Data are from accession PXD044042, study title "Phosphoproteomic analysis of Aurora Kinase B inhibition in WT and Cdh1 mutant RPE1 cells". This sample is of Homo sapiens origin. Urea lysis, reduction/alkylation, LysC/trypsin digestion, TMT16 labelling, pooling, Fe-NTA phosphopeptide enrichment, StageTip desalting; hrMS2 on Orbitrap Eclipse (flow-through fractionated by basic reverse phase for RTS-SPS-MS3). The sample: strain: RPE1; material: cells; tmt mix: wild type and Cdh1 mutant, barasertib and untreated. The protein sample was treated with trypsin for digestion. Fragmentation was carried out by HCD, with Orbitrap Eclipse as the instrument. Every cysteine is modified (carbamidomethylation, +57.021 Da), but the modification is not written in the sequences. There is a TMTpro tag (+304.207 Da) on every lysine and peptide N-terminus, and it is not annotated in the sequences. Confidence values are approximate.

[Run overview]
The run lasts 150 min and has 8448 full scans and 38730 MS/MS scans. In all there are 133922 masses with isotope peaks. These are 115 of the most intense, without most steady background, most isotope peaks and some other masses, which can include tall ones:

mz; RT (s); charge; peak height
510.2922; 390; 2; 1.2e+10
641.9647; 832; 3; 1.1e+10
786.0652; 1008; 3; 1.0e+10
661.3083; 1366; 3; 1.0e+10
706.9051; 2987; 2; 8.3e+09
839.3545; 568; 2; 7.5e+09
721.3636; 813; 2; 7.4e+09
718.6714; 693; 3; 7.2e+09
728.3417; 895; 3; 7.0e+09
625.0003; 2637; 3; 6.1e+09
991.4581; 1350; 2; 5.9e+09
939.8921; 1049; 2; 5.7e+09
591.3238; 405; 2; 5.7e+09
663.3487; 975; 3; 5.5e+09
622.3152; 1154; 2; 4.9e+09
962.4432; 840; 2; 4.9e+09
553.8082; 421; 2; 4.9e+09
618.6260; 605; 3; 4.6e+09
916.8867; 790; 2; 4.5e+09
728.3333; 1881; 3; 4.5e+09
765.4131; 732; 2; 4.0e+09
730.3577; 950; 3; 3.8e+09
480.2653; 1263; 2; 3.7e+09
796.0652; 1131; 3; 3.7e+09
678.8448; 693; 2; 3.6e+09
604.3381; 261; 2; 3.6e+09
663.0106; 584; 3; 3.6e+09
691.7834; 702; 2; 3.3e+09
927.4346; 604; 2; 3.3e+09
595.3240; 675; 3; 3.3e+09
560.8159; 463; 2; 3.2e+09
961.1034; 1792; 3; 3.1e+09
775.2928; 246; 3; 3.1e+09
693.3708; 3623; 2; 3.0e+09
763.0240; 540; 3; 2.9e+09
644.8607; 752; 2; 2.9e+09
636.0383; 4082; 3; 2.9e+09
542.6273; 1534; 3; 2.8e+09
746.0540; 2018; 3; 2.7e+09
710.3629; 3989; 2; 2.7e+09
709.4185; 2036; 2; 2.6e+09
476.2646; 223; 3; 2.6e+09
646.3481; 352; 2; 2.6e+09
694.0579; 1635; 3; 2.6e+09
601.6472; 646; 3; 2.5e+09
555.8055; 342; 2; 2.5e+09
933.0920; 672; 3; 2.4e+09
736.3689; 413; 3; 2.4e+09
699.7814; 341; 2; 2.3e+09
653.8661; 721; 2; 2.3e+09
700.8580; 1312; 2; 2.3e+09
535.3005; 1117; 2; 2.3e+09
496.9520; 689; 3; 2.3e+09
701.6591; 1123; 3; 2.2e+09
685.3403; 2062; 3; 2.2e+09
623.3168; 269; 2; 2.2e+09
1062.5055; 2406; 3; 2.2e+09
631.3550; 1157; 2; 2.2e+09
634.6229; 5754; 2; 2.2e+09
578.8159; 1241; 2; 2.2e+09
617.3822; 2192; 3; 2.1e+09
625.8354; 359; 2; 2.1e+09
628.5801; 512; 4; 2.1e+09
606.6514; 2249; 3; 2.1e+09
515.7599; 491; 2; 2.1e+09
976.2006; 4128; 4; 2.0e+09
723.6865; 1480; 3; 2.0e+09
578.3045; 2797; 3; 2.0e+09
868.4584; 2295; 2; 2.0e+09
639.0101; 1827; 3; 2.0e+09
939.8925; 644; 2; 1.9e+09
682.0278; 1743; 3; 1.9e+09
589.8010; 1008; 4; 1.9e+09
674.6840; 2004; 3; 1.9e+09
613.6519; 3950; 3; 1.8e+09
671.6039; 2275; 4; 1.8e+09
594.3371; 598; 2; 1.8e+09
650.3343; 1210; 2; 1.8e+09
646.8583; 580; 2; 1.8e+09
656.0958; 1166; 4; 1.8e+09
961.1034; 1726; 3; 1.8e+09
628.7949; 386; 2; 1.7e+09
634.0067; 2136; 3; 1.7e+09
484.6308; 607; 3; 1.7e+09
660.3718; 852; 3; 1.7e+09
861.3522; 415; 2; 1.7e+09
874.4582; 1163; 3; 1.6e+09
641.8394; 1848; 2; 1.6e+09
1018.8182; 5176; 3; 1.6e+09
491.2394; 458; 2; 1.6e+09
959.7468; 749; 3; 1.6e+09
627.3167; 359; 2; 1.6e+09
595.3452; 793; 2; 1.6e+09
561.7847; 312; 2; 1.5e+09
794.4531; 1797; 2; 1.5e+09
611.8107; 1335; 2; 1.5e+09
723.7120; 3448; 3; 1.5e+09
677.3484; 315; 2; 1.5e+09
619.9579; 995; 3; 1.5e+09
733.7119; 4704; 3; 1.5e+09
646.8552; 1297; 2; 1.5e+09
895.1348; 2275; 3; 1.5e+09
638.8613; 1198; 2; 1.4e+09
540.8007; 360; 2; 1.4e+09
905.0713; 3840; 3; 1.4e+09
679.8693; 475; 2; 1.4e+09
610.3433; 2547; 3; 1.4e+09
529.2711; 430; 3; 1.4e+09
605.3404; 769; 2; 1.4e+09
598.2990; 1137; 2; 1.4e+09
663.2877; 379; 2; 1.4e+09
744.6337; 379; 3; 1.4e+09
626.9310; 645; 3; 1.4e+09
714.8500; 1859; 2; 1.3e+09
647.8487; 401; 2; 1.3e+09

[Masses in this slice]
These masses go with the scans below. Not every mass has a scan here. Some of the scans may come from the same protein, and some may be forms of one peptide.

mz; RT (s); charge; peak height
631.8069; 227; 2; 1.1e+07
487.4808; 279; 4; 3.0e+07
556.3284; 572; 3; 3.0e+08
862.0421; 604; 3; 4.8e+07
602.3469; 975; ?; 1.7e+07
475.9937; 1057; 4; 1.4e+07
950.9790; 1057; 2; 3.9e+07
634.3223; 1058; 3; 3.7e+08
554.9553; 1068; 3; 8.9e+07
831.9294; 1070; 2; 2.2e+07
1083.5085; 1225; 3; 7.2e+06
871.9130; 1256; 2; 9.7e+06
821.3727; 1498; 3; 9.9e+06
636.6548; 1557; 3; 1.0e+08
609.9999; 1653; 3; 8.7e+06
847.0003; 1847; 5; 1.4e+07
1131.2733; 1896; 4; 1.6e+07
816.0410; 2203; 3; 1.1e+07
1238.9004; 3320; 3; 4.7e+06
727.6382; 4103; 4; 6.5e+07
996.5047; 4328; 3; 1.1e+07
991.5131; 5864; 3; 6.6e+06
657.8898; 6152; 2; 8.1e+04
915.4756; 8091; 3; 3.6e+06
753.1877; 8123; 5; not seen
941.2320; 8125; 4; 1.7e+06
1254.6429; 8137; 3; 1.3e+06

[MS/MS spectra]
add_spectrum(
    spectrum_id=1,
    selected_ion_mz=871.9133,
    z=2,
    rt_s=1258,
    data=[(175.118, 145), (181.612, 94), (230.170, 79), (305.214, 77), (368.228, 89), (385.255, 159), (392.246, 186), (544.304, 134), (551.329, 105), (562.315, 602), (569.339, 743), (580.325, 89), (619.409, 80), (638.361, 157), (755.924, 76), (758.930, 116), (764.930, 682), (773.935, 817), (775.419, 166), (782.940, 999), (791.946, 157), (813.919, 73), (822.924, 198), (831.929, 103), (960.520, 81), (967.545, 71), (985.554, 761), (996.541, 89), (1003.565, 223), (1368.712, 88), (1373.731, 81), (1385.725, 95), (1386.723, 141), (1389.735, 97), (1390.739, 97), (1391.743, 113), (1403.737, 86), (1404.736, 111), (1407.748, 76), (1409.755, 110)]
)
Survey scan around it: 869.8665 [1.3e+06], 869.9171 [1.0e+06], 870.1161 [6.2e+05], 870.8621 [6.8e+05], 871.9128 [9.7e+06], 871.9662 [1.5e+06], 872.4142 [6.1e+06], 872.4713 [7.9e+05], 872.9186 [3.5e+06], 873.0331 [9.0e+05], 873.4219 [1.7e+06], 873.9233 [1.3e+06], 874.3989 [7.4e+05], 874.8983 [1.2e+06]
Candidate: SST[Phospho]PLHS[Phospho]PSPIR (prob. 55%); else SST[Phospho]PLHSPS[Phospho]PIR (prob. 25%); else SS[Phospho]TPLHS[Phospho]PSPIR (prob. 10%); else SS[Phospho]TPLHSPS[Phospho]PIR (prob. 5%)
These differ only in where the modification sits.
Protein: BAG family molecular chaperone regulator 3 (BAG3, O95817)
Peak annotations for the leading candidate:
175.118  y1+
305.214  whole tag
368.228  y3-NH3+
385.255  y3+
392.246  b1+
551.329  y5-H2O+
562.315  b3-H3PO4+
569.339  y5+
638.361  y6-H3PO4+
775.419  y7-H3PO4+
822.924  prec-H3PO4++
985.554  y9-H3PO4+

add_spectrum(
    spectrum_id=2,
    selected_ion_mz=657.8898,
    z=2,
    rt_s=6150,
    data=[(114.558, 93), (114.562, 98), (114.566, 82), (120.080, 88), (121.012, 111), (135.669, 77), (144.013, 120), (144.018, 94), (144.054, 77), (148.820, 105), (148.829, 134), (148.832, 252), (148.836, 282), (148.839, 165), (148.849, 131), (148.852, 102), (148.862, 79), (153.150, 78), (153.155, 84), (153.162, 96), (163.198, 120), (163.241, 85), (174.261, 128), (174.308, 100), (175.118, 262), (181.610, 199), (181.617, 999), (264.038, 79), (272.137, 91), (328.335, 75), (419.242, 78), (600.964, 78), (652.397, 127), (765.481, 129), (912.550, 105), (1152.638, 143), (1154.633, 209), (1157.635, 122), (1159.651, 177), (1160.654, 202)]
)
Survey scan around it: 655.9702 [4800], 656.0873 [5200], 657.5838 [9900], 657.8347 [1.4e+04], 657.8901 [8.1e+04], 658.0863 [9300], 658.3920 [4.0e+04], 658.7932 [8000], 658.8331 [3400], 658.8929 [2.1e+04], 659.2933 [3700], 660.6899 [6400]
Candidate: SIFLFLDR (prob. 70%); else anything else (prob. 30%)
Protein: Cullin-4B (CUL4B, Q13620) (or a close relative), if the peptide is right
Peak annotations:
120.080  imm. F
175.118  y1+
272.137  y2-H2O+
652.397  b3+
765.481  b4+
912.550  b5+

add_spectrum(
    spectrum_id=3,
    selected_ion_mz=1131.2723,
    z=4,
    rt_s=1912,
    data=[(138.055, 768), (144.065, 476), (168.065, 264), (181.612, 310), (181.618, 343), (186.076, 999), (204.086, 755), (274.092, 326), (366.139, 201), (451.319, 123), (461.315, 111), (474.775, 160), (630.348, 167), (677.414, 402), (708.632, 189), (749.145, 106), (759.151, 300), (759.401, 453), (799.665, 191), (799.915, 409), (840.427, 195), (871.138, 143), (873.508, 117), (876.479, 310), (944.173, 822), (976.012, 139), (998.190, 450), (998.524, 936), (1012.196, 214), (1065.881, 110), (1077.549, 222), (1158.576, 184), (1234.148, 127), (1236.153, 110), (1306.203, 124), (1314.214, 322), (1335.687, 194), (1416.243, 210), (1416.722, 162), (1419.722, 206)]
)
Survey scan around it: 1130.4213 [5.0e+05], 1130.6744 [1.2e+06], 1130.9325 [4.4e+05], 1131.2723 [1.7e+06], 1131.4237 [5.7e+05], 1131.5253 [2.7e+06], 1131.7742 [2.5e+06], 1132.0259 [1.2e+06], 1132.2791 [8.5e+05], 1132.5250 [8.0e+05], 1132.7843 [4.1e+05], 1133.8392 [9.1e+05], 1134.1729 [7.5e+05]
Candidate: unknown

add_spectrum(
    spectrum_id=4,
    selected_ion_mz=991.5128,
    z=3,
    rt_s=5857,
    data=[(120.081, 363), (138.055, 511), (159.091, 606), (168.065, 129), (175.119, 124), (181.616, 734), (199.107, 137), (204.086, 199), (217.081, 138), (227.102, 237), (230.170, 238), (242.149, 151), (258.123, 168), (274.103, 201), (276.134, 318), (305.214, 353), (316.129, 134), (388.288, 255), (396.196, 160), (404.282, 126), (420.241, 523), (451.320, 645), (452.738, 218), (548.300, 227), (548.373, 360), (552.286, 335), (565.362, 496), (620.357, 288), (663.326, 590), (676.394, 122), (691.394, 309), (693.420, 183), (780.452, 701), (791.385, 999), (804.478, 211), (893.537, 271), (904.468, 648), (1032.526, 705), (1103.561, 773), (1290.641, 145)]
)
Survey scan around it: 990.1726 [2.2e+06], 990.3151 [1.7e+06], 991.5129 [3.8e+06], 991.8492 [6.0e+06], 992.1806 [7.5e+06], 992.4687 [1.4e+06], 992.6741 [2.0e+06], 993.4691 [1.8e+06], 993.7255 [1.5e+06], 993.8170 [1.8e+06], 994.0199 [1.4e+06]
Candidate: DQDQLQAWESEGLFQISQNK (prob. 99%)
Protein: UDP-N-acetylhexosamine pyrophosphorylase (UAP1, Q16222)
Peak annotations:
120.081  imm. F
159.091  imm. W
217.081  internal-ES
242.149  internal-QL
258.123  internal-AW
274.103  internal-SEG
276.134  internal-FQ
305.214  whole tag
316.129  internal-WE
420.241  b1+
451.320  y1+
548.300  b2+
565.362  y2+
663.326  b3+
676.394  y3-NH3+
693.420  y3+
780.452  y4+
791.385  b4+
893.537  y5+
904.468  b5+
1032.526  b6+
1103.561  b7+

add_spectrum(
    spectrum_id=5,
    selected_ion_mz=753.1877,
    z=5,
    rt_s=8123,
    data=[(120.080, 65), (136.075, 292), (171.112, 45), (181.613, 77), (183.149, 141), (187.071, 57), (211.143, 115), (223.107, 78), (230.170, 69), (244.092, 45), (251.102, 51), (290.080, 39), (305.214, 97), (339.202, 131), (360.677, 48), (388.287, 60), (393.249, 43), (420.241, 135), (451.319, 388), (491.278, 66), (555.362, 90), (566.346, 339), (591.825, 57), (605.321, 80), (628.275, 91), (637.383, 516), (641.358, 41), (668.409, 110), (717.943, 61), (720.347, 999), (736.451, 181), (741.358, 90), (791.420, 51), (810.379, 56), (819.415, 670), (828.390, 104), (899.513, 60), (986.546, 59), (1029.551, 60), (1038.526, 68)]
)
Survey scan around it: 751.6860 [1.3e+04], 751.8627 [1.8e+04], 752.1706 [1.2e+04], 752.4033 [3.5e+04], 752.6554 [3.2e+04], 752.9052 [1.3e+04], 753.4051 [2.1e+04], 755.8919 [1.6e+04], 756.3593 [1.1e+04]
Candidate: DANDVPIQCEISPLISYAGEGLESYVADK (prob. 90%)
Protein: UDP-N-acetylhexosamine pyrophosphorylase (UAP1, Q16222)
Peak annotations:
136.075  imm. Y
171.112  internal-GL
183.149  internal-PI-CO
187.071  internal-GE
211.143  internal-PI
223.107  internal-SY-CO
244.092  internal-GEG
251.102  internal-SY
290.080  internal-CE
305.214  whole tag
339.202  internal-PIQ
420.241  b1+
451.319  y1+
491.278  b2+
566.346  y2+
605.321  b3+
628.275  internal-PIQCE
637.383  y3+
720.347  b4+
736.451  y4+
741.358  internal-PIQCEI
791.420  a5+
819.415  b5+
899.513  y5+
986.546  y6+
1029.551  b7+

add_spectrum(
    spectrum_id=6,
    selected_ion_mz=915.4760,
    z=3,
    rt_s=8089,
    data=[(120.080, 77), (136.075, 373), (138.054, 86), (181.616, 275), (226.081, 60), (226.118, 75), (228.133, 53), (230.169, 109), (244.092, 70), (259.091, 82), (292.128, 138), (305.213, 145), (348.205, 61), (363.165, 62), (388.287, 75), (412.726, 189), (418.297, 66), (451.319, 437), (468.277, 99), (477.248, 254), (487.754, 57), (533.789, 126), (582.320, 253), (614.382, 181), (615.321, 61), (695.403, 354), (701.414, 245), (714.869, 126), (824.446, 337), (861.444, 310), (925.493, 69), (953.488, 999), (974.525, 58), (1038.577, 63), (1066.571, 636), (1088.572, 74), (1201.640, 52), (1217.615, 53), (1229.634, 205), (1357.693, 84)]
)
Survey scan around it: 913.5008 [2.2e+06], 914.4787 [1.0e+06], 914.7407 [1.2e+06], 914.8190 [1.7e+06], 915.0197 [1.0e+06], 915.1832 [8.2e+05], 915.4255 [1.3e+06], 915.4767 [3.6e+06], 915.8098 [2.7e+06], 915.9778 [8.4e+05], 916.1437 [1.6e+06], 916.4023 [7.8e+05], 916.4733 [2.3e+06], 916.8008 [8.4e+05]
Candidate: YNLEELYQAVENLCSYK (prob. 99%)
Protein: Cullin-4B (CUL4B, Q13620)
Peak annotations:
136.075  imm. Y
226.081  internal-EN-H2O
228.133  internal-NL
244.092  internal-EN
259.091  internal-EE
292.128  internal-YQ
305.213  whole tag
363.165  internal-YQA
451.319  y1+
468.277  b1+
582.320  b2+
614.382  y2+
695.403  b3+
701.414  y3+
824.446  b4+
861.444  y4+
925.493  a5+
953.488  b5+
974.525  y5+
1038.577  a6+
1066.571  b6+
1088.572  y6+
1201.640  a7+
1217.615  y7+
1229.634  b7+
1357.693  b8+

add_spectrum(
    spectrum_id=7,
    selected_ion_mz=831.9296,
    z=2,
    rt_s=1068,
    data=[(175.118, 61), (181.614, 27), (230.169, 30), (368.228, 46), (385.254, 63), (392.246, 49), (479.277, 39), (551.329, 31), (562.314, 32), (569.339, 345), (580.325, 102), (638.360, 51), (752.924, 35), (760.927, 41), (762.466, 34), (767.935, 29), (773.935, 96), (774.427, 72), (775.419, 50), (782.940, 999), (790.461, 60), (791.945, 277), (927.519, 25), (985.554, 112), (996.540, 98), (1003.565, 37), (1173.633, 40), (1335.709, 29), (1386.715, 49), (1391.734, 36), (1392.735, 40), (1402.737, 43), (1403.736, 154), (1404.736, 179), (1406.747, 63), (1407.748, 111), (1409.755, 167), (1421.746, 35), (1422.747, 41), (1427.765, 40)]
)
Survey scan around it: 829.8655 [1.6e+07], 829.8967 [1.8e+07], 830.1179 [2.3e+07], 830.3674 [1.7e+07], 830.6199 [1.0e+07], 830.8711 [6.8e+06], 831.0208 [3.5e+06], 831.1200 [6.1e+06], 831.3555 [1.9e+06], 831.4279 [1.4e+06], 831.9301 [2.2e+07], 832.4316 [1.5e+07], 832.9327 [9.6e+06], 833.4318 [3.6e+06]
Candidate: SSTPLHS[Phospho]PSPIR (prob. 98%)
Protein: BAG family molecular chaperone regulator 3 (BAG3, O95817)
Peak annotations:
175.118  y1+
368.228  y3-NH3+
385.254  y3+
392.246  b1+
479.277  b2+
551.329  y5-H2O+
562.314  b3-H2O+
569.339  y5+
580.325  b3+
638.360  y6-H3PO4+
762.466  a5+
775.419  y7-H3PO4+
782.940  prec-H3PO4++
790.461  b5+
927.519  b6+
985.554  y9-H3PO4+
996.540  b7-H3PO4+
1173.633  y11-H3PO4+

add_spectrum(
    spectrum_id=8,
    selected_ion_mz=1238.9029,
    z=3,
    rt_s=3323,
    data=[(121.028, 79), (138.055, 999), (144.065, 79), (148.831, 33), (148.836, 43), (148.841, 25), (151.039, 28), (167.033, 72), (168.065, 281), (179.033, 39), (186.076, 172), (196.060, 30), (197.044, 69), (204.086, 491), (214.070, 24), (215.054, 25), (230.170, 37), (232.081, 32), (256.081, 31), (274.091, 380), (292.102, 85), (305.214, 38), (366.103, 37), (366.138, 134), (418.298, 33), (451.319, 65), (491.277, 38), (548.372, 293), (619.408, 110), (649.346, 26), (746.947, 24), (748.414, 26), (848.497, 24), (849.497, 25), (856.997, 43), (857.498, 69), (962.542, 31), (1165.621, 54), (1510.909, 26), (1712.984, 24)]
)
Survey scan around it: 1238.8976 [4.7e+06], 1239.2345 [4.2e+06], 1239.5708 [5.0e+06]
Candidate: unknown

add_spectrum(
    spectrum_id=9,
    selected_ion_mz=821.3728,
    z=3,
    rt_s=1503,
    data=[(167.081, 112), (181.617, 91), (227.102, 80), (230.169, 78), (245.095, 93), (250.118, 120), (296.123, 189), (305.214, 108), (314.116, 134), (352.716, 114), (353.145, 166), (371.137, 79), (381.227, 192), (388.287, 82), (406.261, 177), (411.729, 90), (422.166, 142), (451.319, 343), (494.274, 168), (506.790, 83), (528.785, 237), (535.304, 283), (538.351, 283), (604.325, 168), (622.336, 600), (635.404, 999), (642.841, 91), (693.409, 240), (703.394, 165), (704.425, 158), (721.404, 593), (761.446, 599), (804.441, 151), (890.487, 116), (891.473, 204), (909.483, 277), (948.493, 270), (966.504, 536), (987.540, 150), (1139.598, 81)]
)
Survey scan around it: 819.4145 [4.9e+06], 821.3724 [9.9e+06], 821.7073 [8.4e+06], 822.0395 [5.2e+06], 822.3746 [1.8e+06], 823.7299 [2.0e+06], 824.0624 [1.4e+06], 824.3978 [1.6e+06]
Candidate: TESVTSGPM[Oxidation]S[Phospho]PEGS[Phospho]PSK (prob. 99%)
Protein: Beta-adducin (ADD2, P35612)
Peak annotations:
227.102  internal-PE
245.095  internal-PM[Oxidation]
305.214  whole tag
352.716  y4-H3PO4++
381.227  y5-H3PO4++
406.261  b1+
451.319  y1+
494.274  y7-H3PO4++
535.304  b2+
538.351  y2+
604.325  b3-H2O+
622.336  b3+
635.404  y3+
693.409  a4+
703.394  b4-H2O+
704.425  y4-H3PO4+
721.404  b4+
761.446  y5-H3PO4+
804.441  b5-H2O+
890.487  y6-H3PO4+
891.473  b6-H2O+
909.483  b6+
948.493  b7-H2O+
966.504  b7+
987.540  y7-H3PO4+

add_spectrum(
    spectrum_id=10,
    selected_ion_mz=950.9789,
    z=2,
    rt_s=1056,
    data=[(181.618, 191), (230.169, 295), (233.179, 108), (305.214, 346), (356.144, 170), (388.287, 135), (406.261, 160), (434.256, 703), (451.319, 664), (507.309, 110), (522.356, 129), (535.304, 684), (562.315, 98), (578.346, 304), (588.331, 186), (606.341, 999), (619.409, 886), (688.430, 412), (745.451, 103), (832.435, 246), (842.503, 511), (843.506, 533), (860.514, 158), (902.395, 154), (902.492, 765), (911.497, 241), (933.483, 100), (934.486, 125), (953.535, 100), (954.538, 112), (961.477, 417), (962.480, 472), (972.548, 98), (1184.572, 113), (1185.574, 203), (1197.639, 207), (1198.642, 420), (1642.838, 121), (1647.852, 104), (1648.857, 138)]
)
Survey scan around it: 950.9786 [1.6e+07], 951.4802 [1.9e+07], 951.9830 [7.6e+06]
Candidate: ETAPEEPGS[Phospho]PAK (prob. 99%)
Protein: Beta-adducin (ADD2, P35612)
Peak annotations:
305.214  whole tag
356.144  internal-PEE
406.261  a1+
434.256  b1+
451.319  y1+
507.309  a2+
522.356  y2+
535.304  b2+
578.346  a3+
588.331  b3-H2O+
606.341  b3+
619.409  y3+
688.430  y4-H3PO4+
745.451  y5-H3PO4+
832.435  b5+
842.503  y6-H3PO4+
843.506  y6-H3PO4+ isotope
933.483  a6+
961.477  b6+
962.480  b6+ isotope
1184.572  b9-H3PO4+
1197.639  y9-H3PO4+

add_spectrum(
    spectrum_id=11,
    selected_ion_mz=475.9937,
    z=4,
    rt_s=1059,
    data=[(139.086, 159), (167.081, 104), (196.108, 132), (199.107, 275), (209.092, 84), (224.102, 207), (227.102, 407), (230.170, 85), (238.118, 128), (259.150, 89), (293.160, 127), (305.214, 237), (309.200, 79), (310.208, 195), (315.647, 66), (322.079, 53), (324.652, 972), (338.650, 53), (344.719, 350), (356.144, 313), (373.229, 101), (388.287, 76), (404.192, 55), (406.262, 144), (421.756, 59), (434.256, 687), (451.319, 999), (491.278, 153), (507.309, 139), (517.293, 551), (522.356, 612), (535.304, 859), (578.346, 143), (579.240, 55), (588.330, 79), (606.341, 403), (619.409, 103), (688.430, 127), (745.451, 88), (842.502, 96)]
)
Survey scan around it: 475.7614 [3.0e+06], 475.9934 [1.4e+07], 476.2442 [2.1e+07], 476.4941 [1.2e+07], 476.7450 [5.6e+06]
The same neutral mass as scan 10, at another charge and at about the same time. The peaks in common include that scan's b1+, b2+, b3+, y1+, y2+ and y3+.
Candidate: ETAPEEPGS[Phospho]PAK (prob. 99%)
Protein: Beta-adducin (ADD2, P35612)
Peak annotations:
199.107  internal-PE-CO
209.092  internal-PE-H2O
227.102  internal-PE
305.214  whole tag
310.208  y3++
322.079  internal-PGS[Phospho]
344.719  y4-H3PO4++
356.144  internal-PEE
373.229  y5-H3PO4++
406.262  a1+
421.756  y6-H3PO4++
434.256  b1+
451.319  y1+
507.309  a2+
517.293  b2-H2O+
522.356  y2+
535.304  b2+
578.346  a3+
588.330  b3-H2O+
606.341  b3+
619.409  y3+
688.430  y4-H3PO4+
745.451  y5-H3PO4+
842.502  y6-H3PO4+

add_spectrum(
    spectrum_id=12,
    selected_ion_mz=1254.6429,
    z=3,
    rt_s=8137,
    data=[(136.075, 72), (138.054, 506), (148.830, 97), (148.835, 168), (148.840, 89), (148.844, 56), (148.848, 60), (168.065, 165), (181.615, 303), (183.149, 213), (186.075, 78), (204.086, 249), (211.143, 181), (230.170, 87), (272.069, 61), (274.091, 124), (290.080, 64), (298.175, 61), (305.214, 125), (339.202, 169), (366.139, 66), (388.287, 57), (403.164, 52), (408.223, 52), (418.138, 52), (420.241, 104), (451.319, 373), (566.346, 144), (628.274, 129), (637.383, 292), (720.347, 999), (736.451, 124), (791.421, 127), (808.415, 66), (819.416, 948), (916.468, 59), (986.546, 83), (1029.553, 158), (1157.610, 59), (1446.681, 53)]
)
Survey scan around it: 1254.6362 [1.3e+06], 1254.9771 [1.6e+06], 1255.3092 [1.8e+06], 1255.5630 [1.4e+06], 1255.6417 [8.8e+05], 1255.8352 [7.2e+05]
Same neutral mass as scan 5, in a different charge state and at about the same time. Shared peaks include scan 5's b4+, b5+, b7+, y1+, y2+, y3+, y4+ and y6+.
Candidate: DANDVPIQCEISPLISYAGEGLESYVADK (prob. 90%)
Protein: UDP-N-acetylhexosamine pyrophosphorylase (UAP1, Q16222)
Peak annotations:
136.075  imm. Y
183.149  internal-PI-CO
211.143  internal-PI
272.069  internal-CE-H2O
290.080  internal-CE
298.175  internal-ISP
305.214  whole tag
339.202  internal-PIQ
403.164  internal-CEI
418.138  internal-QCE
420.241  b1+
451.319  y1+
566.346  y2+
628.274  internal-PIQCE
637.383  y3+
720.347  b4+
736.451  y4+
791.421  a5+
819.416  b5+
916.468  b6+
986.546  y6+
1029.553  b7+
1157.610  b8+
1446.681  b10+

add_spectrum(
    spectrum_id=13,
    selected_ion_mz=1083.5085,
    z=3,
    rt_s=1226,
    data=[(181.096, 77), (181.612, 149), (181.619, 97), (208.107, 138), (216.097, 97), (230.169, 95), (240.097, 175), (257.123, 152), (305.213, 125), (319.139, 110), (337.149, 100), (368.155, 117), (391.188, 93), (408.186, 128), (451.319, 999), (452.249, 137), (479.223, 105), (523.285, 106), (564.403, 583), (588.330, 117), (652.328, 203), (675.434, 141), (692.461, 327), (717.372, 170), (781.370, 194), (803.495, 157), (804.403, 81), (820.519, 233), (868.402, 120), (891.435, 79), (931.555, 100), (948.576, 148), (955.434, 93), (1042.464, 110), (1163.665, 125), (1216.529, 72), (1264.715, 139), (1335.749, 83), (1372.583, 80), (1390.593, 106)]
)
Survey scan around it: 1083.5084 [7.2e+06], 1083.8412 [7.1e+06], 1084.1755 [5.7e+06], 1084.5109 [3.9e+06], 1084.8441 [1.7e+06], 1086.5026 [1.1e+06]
Candidate: M[Oxidation]AEESSSSSSSSS[Phospho]PTAATSQQQQLK (prob. 75%); else M[Oxidation]AEESSSSSSSS[Phospho]SPTAATSQQQQLK (prob. 10%); else M[Oxidation]AEESSSSSSSSSPT[Phospho]AATSQQQQLK (prob. 5%)
These differ only in where the modification sits.
Protein: Cullin-4B (CUL4B, Q13620)
Peak annotations for the leading candidate:
216.097  internal-SQ
257.123  internal-QQ
305.213  whole tag
451.319  y1+
452.249  b1+
523.285  b2+
564.403  y2+
588.330  b3-CH4SO+
652.328  b3+
675.434  y3-NH3+
692.461  y3+
717.372  b4-CH4SO+
781.370  b4+
803.495  y4-NH3+
804.403  b5-CH4SO+
820.519  y4+
868.402  b5+
891.435  b6-CH4SO+
931.555  y5-NH3+
948.576  y5+
955.434  b6+
1042.464  b7+
1163.665  y7+
1216.529  b9+
1264.715  y8+
1335.749  y9+
1372.583  b11-H2O+
1390.593  b11+

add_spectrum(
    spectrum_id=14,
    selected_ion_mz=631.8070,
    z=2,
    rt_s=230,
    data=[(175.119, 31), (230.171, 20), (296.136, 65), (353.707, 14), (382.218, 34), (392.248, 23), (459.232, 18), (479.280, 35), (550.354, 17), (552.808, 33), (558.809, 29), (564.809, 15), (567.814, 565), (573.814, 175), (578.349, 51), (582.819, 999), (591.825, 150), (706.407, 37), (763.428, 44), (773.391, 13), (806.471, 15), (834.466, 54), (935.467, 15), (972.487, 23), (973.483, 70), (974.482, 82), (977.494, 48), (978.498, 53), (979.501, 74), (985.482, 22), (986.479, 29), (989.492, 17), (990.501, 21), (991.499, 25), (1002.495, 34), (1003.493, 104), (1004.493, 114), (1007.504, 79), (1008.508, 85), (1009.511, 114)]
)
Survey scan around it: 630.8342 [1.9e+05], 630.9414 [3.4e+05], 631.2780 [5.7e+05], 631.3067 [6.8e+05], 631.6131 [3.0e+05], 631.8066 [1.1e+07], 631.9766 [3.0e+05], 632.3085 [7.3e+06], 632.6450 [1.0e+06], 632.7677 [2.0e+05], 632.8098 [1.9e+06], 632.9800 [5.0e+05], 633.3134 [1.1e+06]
Candidate: SSVQGASS[Phospho]R (prob. 60%); else SSVQGAS[Phospho]SR (prob. 40%)
These differ only in where the modification sits.
Protein: BAG family molecular chaperone regulator 3 (BAG3, O95817)
Peak annotations for the leading candidate:
175.119  y1+
392.248  b1+
459.232  y5-H3PO4+
479.280  b2+
550.354  a3+
578.349  b3+
582.819  prec-H3PO4++
706.407  b4+
763.428  b5+
773.391  y8-H3PO4+
806.471  a6+
834.466  b6+

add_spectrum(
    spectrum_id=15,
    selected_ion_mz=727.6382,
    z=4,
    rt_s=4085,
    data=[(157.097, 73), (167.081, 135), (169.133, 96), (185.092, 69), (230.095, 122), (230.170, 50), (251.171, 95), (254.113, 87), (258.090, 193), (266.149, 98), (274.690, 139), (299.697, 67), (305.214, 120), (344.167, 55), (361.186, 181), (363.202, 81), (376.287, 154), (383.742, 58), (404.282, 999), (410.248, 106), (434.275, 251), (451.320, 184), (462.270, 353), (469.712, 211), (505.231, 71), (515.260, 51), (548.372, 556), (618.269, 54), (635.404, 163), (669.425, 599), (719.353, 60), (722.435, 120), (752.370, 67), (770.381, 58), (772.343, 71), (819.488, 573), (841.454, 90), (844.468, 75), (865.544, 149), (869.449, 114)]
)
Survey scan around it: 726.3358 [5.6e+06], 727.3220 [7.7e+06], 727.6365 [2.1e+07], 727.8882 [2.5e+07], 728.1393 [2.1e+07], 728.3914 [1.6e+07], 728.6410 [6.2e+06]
Candidate: VPPAPVPCPPPS[Phospho]PGPSAVPSSPK (prob. 70%); else VPPAPVPCPPPSPGPS[Phospho]AVPSSPK (prob. 20%)
These differ only in where the modification sits.
Protein: BAG family molecular chaperone regulator 3 (BAG3, O95817)
Peak annotations for the leading candidate:
157.097  internal-PS-CO
167.081  internal-PS-H2O
185.092  internal-PS
230.095  internal-PC-CO
258.090  internal-PC
266.149  internal-PPA
274.690  y2++
305.214  whole tag
363.202  internal-PPAP
376.287  a1+
404.282  b1+
410.248  y5++
451.320  y1+
462.270  internal-PPAPV
548.372  y2+
635.404  y3+
669.425  b4+
722.435  y4+
819.488  y5+
844.468  y15-H3PO4++
865.544  b6+

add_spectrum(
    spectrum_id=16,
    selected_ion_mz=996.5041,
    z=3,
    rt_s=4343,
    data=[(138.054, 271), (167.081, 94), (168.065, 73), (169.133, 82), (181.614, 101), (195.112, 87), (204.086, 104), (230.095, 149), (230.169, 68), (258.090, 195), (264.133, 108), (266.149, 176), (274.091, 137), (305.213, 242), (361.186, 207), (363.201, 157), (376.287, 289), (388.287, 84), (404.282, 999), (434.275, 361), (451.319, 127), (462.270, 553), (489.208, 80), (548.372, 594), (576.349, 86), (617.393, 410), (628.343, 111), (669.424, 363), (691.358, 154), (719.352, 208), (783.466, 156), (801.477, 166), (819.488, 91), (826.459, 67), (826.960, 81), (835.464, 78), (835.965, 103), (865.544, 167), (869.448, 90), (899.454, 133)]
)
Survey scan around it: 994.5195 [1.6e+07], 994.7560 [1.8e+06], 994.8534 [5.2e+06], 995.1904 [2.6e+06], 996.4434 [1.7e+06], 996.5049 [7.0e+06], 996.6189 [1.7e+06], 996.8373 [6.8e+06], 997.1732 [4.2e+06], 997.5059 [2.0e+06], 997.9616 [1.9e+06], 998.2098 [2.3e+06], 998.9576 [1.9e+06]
Candidate: VPPAPVPCPPPS[Phospho]PGPSAVPSS[Phospho]PK (prob. 60%); else VPPAPVPCPPPSPGPS[Phospho]AVPSS[Phospho]PK (prob. 25%)
These differ only in where the modification sits.
Protein: BAG family molecular chaperone regulator 3 (BAG3, O95817)
Peak annotations for the leading candidate:
195.112  internal-PP
230.095  internal-PC-CO
258.090  internal-PC
266.149  internal-PPA
305.213  whole tag
363.201  internal-PPAP
376.287  a1+
404.282  b1+
451.319  y1+
462.270  internal-PPAPV
548.372  y2+
617.393  y3-H3PO4+
669.424  b4+
801.477  y5-H3PO4+
865.544  b6+
899.454  y5+

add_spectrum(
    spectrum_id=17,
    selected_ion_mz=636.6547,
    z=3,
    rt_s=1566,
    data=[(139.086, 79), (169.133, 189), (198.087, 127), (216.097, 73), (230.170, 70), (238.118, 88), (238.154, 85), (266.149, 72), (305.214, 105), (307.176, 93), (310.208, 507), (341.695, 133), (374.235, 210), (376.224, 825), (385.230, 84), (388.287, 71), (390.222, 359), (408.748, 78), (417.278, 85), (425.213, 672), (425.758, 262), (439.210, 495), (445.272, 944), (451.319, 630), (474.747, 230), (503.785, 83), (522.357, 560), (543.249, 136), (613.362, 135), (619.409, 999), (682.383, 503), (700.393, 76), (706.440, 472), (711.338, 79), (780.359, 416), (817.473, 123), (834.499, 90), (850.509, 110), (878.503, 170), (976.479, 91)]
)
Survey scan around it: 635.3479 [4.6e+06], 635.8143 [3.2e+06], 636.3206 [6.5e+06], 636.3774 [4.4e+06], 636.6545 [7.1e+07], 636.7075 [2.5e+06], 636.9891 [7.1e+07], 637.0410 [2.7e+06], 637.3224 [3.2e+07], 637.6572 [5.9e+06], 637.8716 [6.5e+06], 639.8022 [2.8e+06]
Candidate: S[Phospho]APAS[Phospho]PVQSPAK (prob. 99%)
Protein: Beta-adducin (ADD2, P35612)
Peak annotations:
198.087  internal-QS-H2O
216.097  internal-QS
305.214  whole tag
310.208  y3++
408.748  y5-H2O++
445.272  b2-H3PO4+
451.319  y1+
522.357  y2+
543.249  b2+
613.362  b4-H3PO4+
619.409  y3+
706.440  y4+
711.338  b4+
780.359  b5-H3PO4+
817.473  y5-NH3+
834.499  y5+
976.479  b7-H3PO4+

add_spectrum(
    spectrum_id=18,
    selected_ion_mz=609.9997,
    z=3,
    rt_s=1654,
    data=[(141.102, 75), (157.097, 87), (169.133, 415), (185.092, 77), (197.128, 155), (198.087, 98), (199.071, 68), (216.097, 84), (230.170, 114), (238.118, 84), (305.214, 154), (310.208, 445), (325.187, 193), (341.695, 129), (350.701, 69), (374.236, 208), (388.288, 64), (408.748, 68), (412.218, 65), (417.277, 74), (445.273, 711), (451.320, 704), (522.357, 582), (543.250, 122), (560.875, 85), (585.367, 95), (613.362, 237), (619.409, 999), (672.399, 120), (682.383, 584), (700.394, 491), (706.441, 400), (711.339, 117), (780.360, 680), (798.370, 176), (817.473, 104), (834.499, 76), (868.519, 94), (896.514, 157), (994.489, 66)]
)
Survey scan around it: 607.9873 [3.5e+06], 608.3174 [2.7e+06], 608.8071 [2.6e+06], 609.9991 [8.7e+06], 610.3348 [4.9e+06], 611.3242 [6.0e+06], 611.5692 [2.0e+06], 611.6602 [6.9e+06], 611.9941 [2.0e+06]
Against scan 17, this peptide measures about 79.97 Da lighter. Recurring here: that scan's b2+, b4+, y1+, y2+, y3+, y3++, y4+ and y5+.
Candidate: S[Phospho]APASPVQSPAK (prob. 99%)
Protein: Beta-adducin (ADD2, P35612)
Peak annotations:
157.097  internal-SP-CO
169.133  internal-PV-CO
185.092  internal-SP
197.128  internal-PV
198.087  internal-QS-H2O
216.097  internal-QS
305.214  whole tag
310.208  y3++
325.187  internal-PVQ
408.748  y5-H2O++
412.218  internal-SPVQ
445.273  b2-H3PO4+
451.320  y1+
522.357  y2+
543.250  b2+
613.362  b4-H3PO4+
619.409  y3+
700.394  b5-H3PO4+
706.441  y4+
711.339  b4+
780.360  b5-H2O+
798.370  b5+
817.473  y5-NH3+
834.499  y5+
896.514  b7-H3PO4+
994.489  b7+

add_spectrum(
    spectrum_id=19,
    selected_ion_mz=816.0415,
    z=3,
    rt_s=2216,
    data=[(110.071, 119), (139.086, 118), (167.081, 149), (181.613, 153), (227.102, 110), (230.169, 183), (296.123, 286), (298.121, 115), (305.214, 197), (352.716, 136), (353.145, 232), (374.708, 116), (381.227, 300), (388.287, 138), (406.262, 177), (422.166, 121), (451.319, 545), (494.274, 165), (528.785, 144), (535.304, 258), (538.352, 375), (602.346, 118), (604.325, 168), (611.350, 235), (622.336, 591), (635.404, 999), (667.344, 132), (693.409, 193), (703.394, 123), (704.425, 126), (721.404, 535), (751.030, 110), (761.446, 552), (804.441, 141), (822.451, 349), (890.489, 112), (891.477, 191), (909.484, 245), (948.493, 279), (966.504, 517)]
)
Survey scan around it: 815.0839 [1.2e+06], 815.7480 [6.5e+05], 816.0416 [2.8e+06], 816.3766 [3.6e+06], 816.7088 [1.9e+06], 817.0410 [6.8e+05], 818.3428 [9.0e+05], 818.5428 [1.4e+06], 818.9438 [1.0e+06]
Relative to scan 9, this peptide measures about 15.99 Da lighter. Shared peaks include scan 9's b2+, b3+, b4+, b6+, b7+, y1+, y2+ and y3+.
Candidate: TESVTSGPMS[Phospho]PEGS[Phospho]PSK (prob. 99%)
Protein: Beta-adducin (ADD2, P35612)
Peak annotations:
227.102  internal-PE
305.214  whole tag
352.716  y4-H3PO4++
381.227  y5-H3PO4++
406.262  b1+
451.319  y1+
494.274  y7-H3PO4++
535.304  b2+
538.352  y2+
604.325  b3-H2O+
622.336  b3+
635.404  y3+
693.409  a4+
703.394  b4-H2O+
704.425  y4-H3PO4+
721.404  b4+
761.446  y5-H3PO4+
804.441  b5-H2O+
822.451  b5+
890.489  y6-H3PO4+
891.477  b6-H2O+
909.484  b6+
948.493  b7-H2O+
966.504  b7+

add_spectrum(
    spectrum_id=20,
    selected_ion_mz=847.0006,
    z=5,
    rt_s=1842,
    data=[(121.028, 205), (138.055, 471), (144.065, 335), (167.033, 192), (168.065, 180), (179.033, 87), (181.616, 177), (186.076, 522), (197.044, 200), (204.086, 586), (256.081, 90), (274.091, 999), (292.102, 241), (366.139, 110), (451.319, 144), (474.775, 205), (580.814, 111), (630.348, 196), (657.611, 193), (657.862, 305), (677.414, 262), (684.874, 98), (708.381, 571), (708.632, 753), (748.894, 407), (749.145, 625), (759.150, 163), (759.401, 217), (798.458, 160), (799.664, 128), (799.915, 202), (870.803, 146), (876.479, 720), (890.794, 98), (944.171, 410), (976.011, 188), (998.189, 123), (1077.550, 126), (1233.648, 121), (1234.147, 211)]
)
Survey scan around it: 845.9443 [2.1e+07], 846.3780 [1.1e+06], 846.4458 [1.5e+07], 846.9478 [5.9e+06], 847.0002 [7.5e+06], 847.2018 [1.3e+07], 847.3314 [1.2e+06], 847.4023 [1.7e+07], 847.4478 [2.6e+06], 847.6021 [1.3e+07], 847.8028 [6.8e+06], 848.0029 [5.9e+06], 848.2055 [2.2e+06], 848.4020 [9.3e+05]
Candidate: no peptide assigned

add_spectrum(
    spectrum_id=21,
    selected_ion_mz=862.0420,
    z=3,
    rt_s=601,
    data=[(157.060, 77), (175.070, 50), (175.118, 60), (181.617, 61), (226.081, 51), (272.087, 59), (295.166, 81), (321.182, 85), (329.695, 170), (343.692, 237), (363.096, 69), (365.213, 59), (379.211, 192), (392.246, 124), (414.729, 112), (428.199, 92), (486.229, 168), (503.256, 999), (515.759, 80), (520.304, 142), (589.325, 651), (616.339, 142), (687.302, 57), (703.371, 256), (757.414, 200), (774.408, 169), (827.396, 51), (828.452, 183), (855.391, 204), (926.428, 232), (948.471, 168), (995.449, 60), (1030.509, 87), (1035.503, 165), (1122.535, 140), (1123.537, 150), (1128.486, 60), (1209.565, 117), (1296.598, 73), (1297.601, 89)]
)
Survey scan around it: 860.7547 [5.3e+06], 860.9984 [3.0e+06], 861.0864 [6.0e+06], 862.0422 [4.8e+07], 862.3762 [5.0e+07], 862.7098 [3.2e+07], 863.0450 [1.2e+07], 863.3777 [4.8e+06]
Candidate: SQS[Phospho]PAASDCSSSSSSASLPSSGR (prob. 99%)
Protein: BAG family molecular chaperone regulator 3 (BAG3, O95817)
Peak annotations:
157.060  internal-SS-H2O
175.070  internal-SS
175.118  y1+
363.096  internal-SDC
392.246  b1+
486.229  y5-NH3+
503.256  y5+
520.304  b2+
589.325  b3-H3PO4+
616.339  y6+
687.302  b3+
703.371  y7+
757.414  b5-H3PO4+
774.408  y8+
827.396  a5+
828.452  b6-H3PO4+
855.391  b5+
926.428  b6+
948.471  y10+
995.449  b7-H2O+
1030.509  b8-H3PO4+
1035.503  y11+
1122.535  y12+
1123.537  y12+ isotope
1128.486  b8+
1209.565  y13+
1296.598  y14+
1297.601  y14+ isotope

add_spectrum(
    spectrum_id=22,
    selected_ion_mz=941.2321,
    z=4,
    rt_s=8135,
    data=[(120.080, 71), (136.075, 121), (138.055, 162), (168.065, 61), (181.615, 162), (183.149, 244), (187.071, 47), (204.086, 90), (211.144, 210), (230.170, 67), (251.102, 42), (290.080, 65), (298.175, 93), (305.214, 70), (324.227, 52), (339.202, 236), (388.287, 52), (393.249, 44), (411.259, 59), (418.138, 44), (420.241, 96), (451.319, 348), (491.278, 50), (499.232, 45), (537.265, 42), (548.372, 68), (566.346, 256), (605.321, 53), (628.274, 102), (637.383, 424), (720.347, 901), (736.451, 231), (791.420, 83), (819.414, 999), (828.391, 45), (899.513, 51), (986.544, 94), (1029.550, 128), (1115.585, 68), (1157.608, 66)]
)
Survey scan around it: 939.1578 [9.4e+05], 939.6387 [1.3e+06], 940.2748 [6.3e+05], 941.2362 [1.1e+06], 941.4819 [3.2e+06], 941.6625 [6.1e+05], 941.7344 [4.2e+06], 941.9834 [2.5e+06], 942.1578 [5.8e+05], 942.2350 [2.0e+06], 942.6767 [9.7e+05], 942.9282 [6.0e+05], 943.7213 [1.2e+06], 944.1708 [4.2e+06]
The same neutral mass as scan 5, in a different charge state and at about the same time. Shared peaks include that scan's b5+, b7+, y1+, y2+, y3+, y4+, y5+ and y6+.
Candidate: DANDVPIQCEISPLISYAGEGLESYVADK (prob. 99%)
Protein: UDP-N-acetylhexosamine pyrophosphorylase (UAP1, Q16222)
Peak annotations:
136.075  imm. Y
183.149  internal-PI-CO
187.071  internal-GE
211.144  internal-PI
251.102  internal-SY
290.080  internal-CE
298.175  internal-ISP
305.214  whole tag
324.227  internal-PLI
339.202  internal-PIQ
411.259  internal-ISPL
418.138  internal-QCE
420.241  b1+
451.319  y1+
491.278  b2+
499.232  internal-PIQC
566.346  y2+
605.321  b3+
628.274  internal-PIQCE
637.383  y3+
720.347  b4+
736.451  y4+
791.420  a5+
819.414  b5+
899.513  y5+
986.544  y6+
1029.550  b7+
1115.585  y7+
1157.608  b8+

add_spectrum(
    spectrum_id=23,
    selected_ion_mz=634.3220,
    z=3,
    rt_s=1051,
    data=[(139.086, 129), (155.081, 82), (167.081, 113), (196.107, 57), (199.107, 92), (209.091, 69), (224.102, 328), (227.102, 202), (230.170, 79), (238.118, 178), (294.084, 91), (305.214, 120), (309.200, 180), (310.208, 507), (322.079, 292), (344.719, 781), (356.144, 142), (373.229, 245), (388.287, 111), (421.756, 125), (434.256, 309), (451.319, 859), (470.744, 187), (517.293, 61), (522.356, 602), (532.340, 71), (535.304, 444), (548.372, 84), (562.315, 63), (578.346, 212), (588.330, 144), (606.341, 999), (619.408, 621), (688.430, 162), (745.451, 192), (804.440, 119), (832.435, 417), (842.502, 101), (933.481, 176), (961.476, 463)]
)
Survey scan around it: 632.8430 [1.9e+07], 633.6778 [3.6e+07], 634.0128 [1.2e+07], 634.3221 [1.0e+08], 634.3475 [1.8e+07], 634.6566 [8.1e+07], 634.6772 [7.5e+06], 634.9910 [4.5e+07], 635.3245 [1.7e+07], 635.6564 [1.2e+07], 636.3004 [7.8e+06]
Same neutral mass as scan 10, at another charge and at about the same time. Recurring here: scan 10's b1+, b2+, b3+, b5+, b6+, y1+, y2+ and y3+.
Candidate: ETAPEEPGS[Phospho]PAK (prob. 99%)
Protein: Beta-adducin (ADD2, P35612)
Peak annotations:
155.081  internal-PG
199.107  internal-PE-CO
209.091  internal-PE-H2O
227.102  internal-PE
305.214  whole tag
310.208  y3++
322.079  internal-PGS[Phospho]
344.719  y4-H3PO4++
356.144  internal-PEE
373.229  y5-H3PO4++
421.756  y6-H3PO4++
434.256  b1+
451.319  y1+
470.744  y6++
517.293  b2-H2O+
522.356  y2+
535.304  b2+
578.346  a3+
588.330  b3-H2O+
606.341  b3+
619.408  y3+
688.430  y4-H3PO4+
745.451  y5-H3PO4+
804.440  a5+
832.435  b5+
842.502  y6-H3PO4+
933.481  a6+
961.476  b6+

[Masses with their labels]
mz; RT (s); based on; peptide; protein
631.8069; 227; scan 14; SSVQGASS[Phospho]R (site uncertain); BAG3
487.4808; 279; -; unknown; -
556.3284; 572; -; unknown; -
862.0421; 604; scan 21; SQS[Phospho]PAASDCSSSSSSASLPSSGR; BAG3
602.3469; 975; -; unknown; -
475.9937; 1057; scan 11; ETAPEEPGS[Phospho]PAK; ADD2
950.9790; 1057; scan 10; ETAPEEPGS[Phospho]PAK; ADD2
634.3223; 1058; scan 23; ETAPEEPGS[Phospho]PAK; ADD2
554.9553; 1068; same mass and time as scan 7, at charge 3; SSTPLHS[Phospho]PSPIR; BAG3
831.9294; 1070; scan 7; SSTPLHS[Phospho]PSPIR; BAG3
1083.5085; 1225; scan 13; M[Oxidation]AEESSSSSSSSS[Phospho]PTAATSQQQQLK (site uncertain); CUL4B
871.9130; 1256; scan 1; SST[Phospho]PLHS[Phospho]PSPIR (site uncertain); BAG3
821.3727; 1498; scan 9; TESVTSGPM[Oxidation]S[Phospho]PEGS[Phospho]PSK; ADD2
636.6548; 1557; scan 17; S[Phospho]APAS[Phospho]PVQSPAK; ADD2
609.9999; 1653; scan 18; S[Phospho]APASPVQSPAK; ADD2
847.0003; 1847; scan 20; unknown; -
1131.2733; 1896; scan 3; unknown; -
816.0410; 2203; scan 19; TESVTSGPMS[Phospho]PEGS[Phospho]PSK; ADD2
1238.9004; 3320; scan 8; unknown; -
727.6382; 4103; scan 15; VPPAPVPCPPPS[Phospho]PGPSAVPSSPK (site uncertain); BAG3
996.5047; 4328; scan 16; VPPAPVPCPPPS[Phospho]PGPSAVPSS[Phospho]PK (site uncertain); BAG3
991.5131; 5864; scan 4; DQDQLQAWESEGLFQISQNK; UAP1
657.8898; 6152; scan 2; SIFLFLDR (uncertain); CUL4B (or a close relative), if the peptide is right
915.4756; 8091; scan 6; YNLEELYQAVENLCSYK; CUL4B
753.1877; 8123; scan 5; DANDVPIQCEISPLISYAGEGLESYVADK; UAP1
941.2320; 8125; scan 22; DANDVPIQCEISPLISYAGEGLESYVADK; UAP1
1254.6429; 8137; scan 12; DANDVPIQCEISPLISYAGEGLESYVADK; UAP1

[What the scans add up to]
- Scans 1, 7, 14, 15, 16 and 21: 4 peptides of BAG family molecular chaperone regulator 3 (BAG3, O95817). These scans cover residues 171-193, 268-276, 283-294 and 366-388 of its 575 residues.
- Scans 4, 5, 12 and 22: 2 peptides of UDP-N-acetylhexosamine pyrophosphorylase (UAP1, Q16222). These scans cover residues 83-102 and 473-501 of its 522 residues.
- Scans 6 and 13: 2 peptides of Cullin-4B (CUL4B, Q13620). These scans cover residues 134-158 and 235-251 of its 913 residues. Scan 2 may belong here too.
- Scans 9, 10, 11, 17, 18, 19 and 23: 3 peptides of Beta-adducin (ADD2, P35612). These scans cover residues 584-607 and 684-700 of its 726 residues.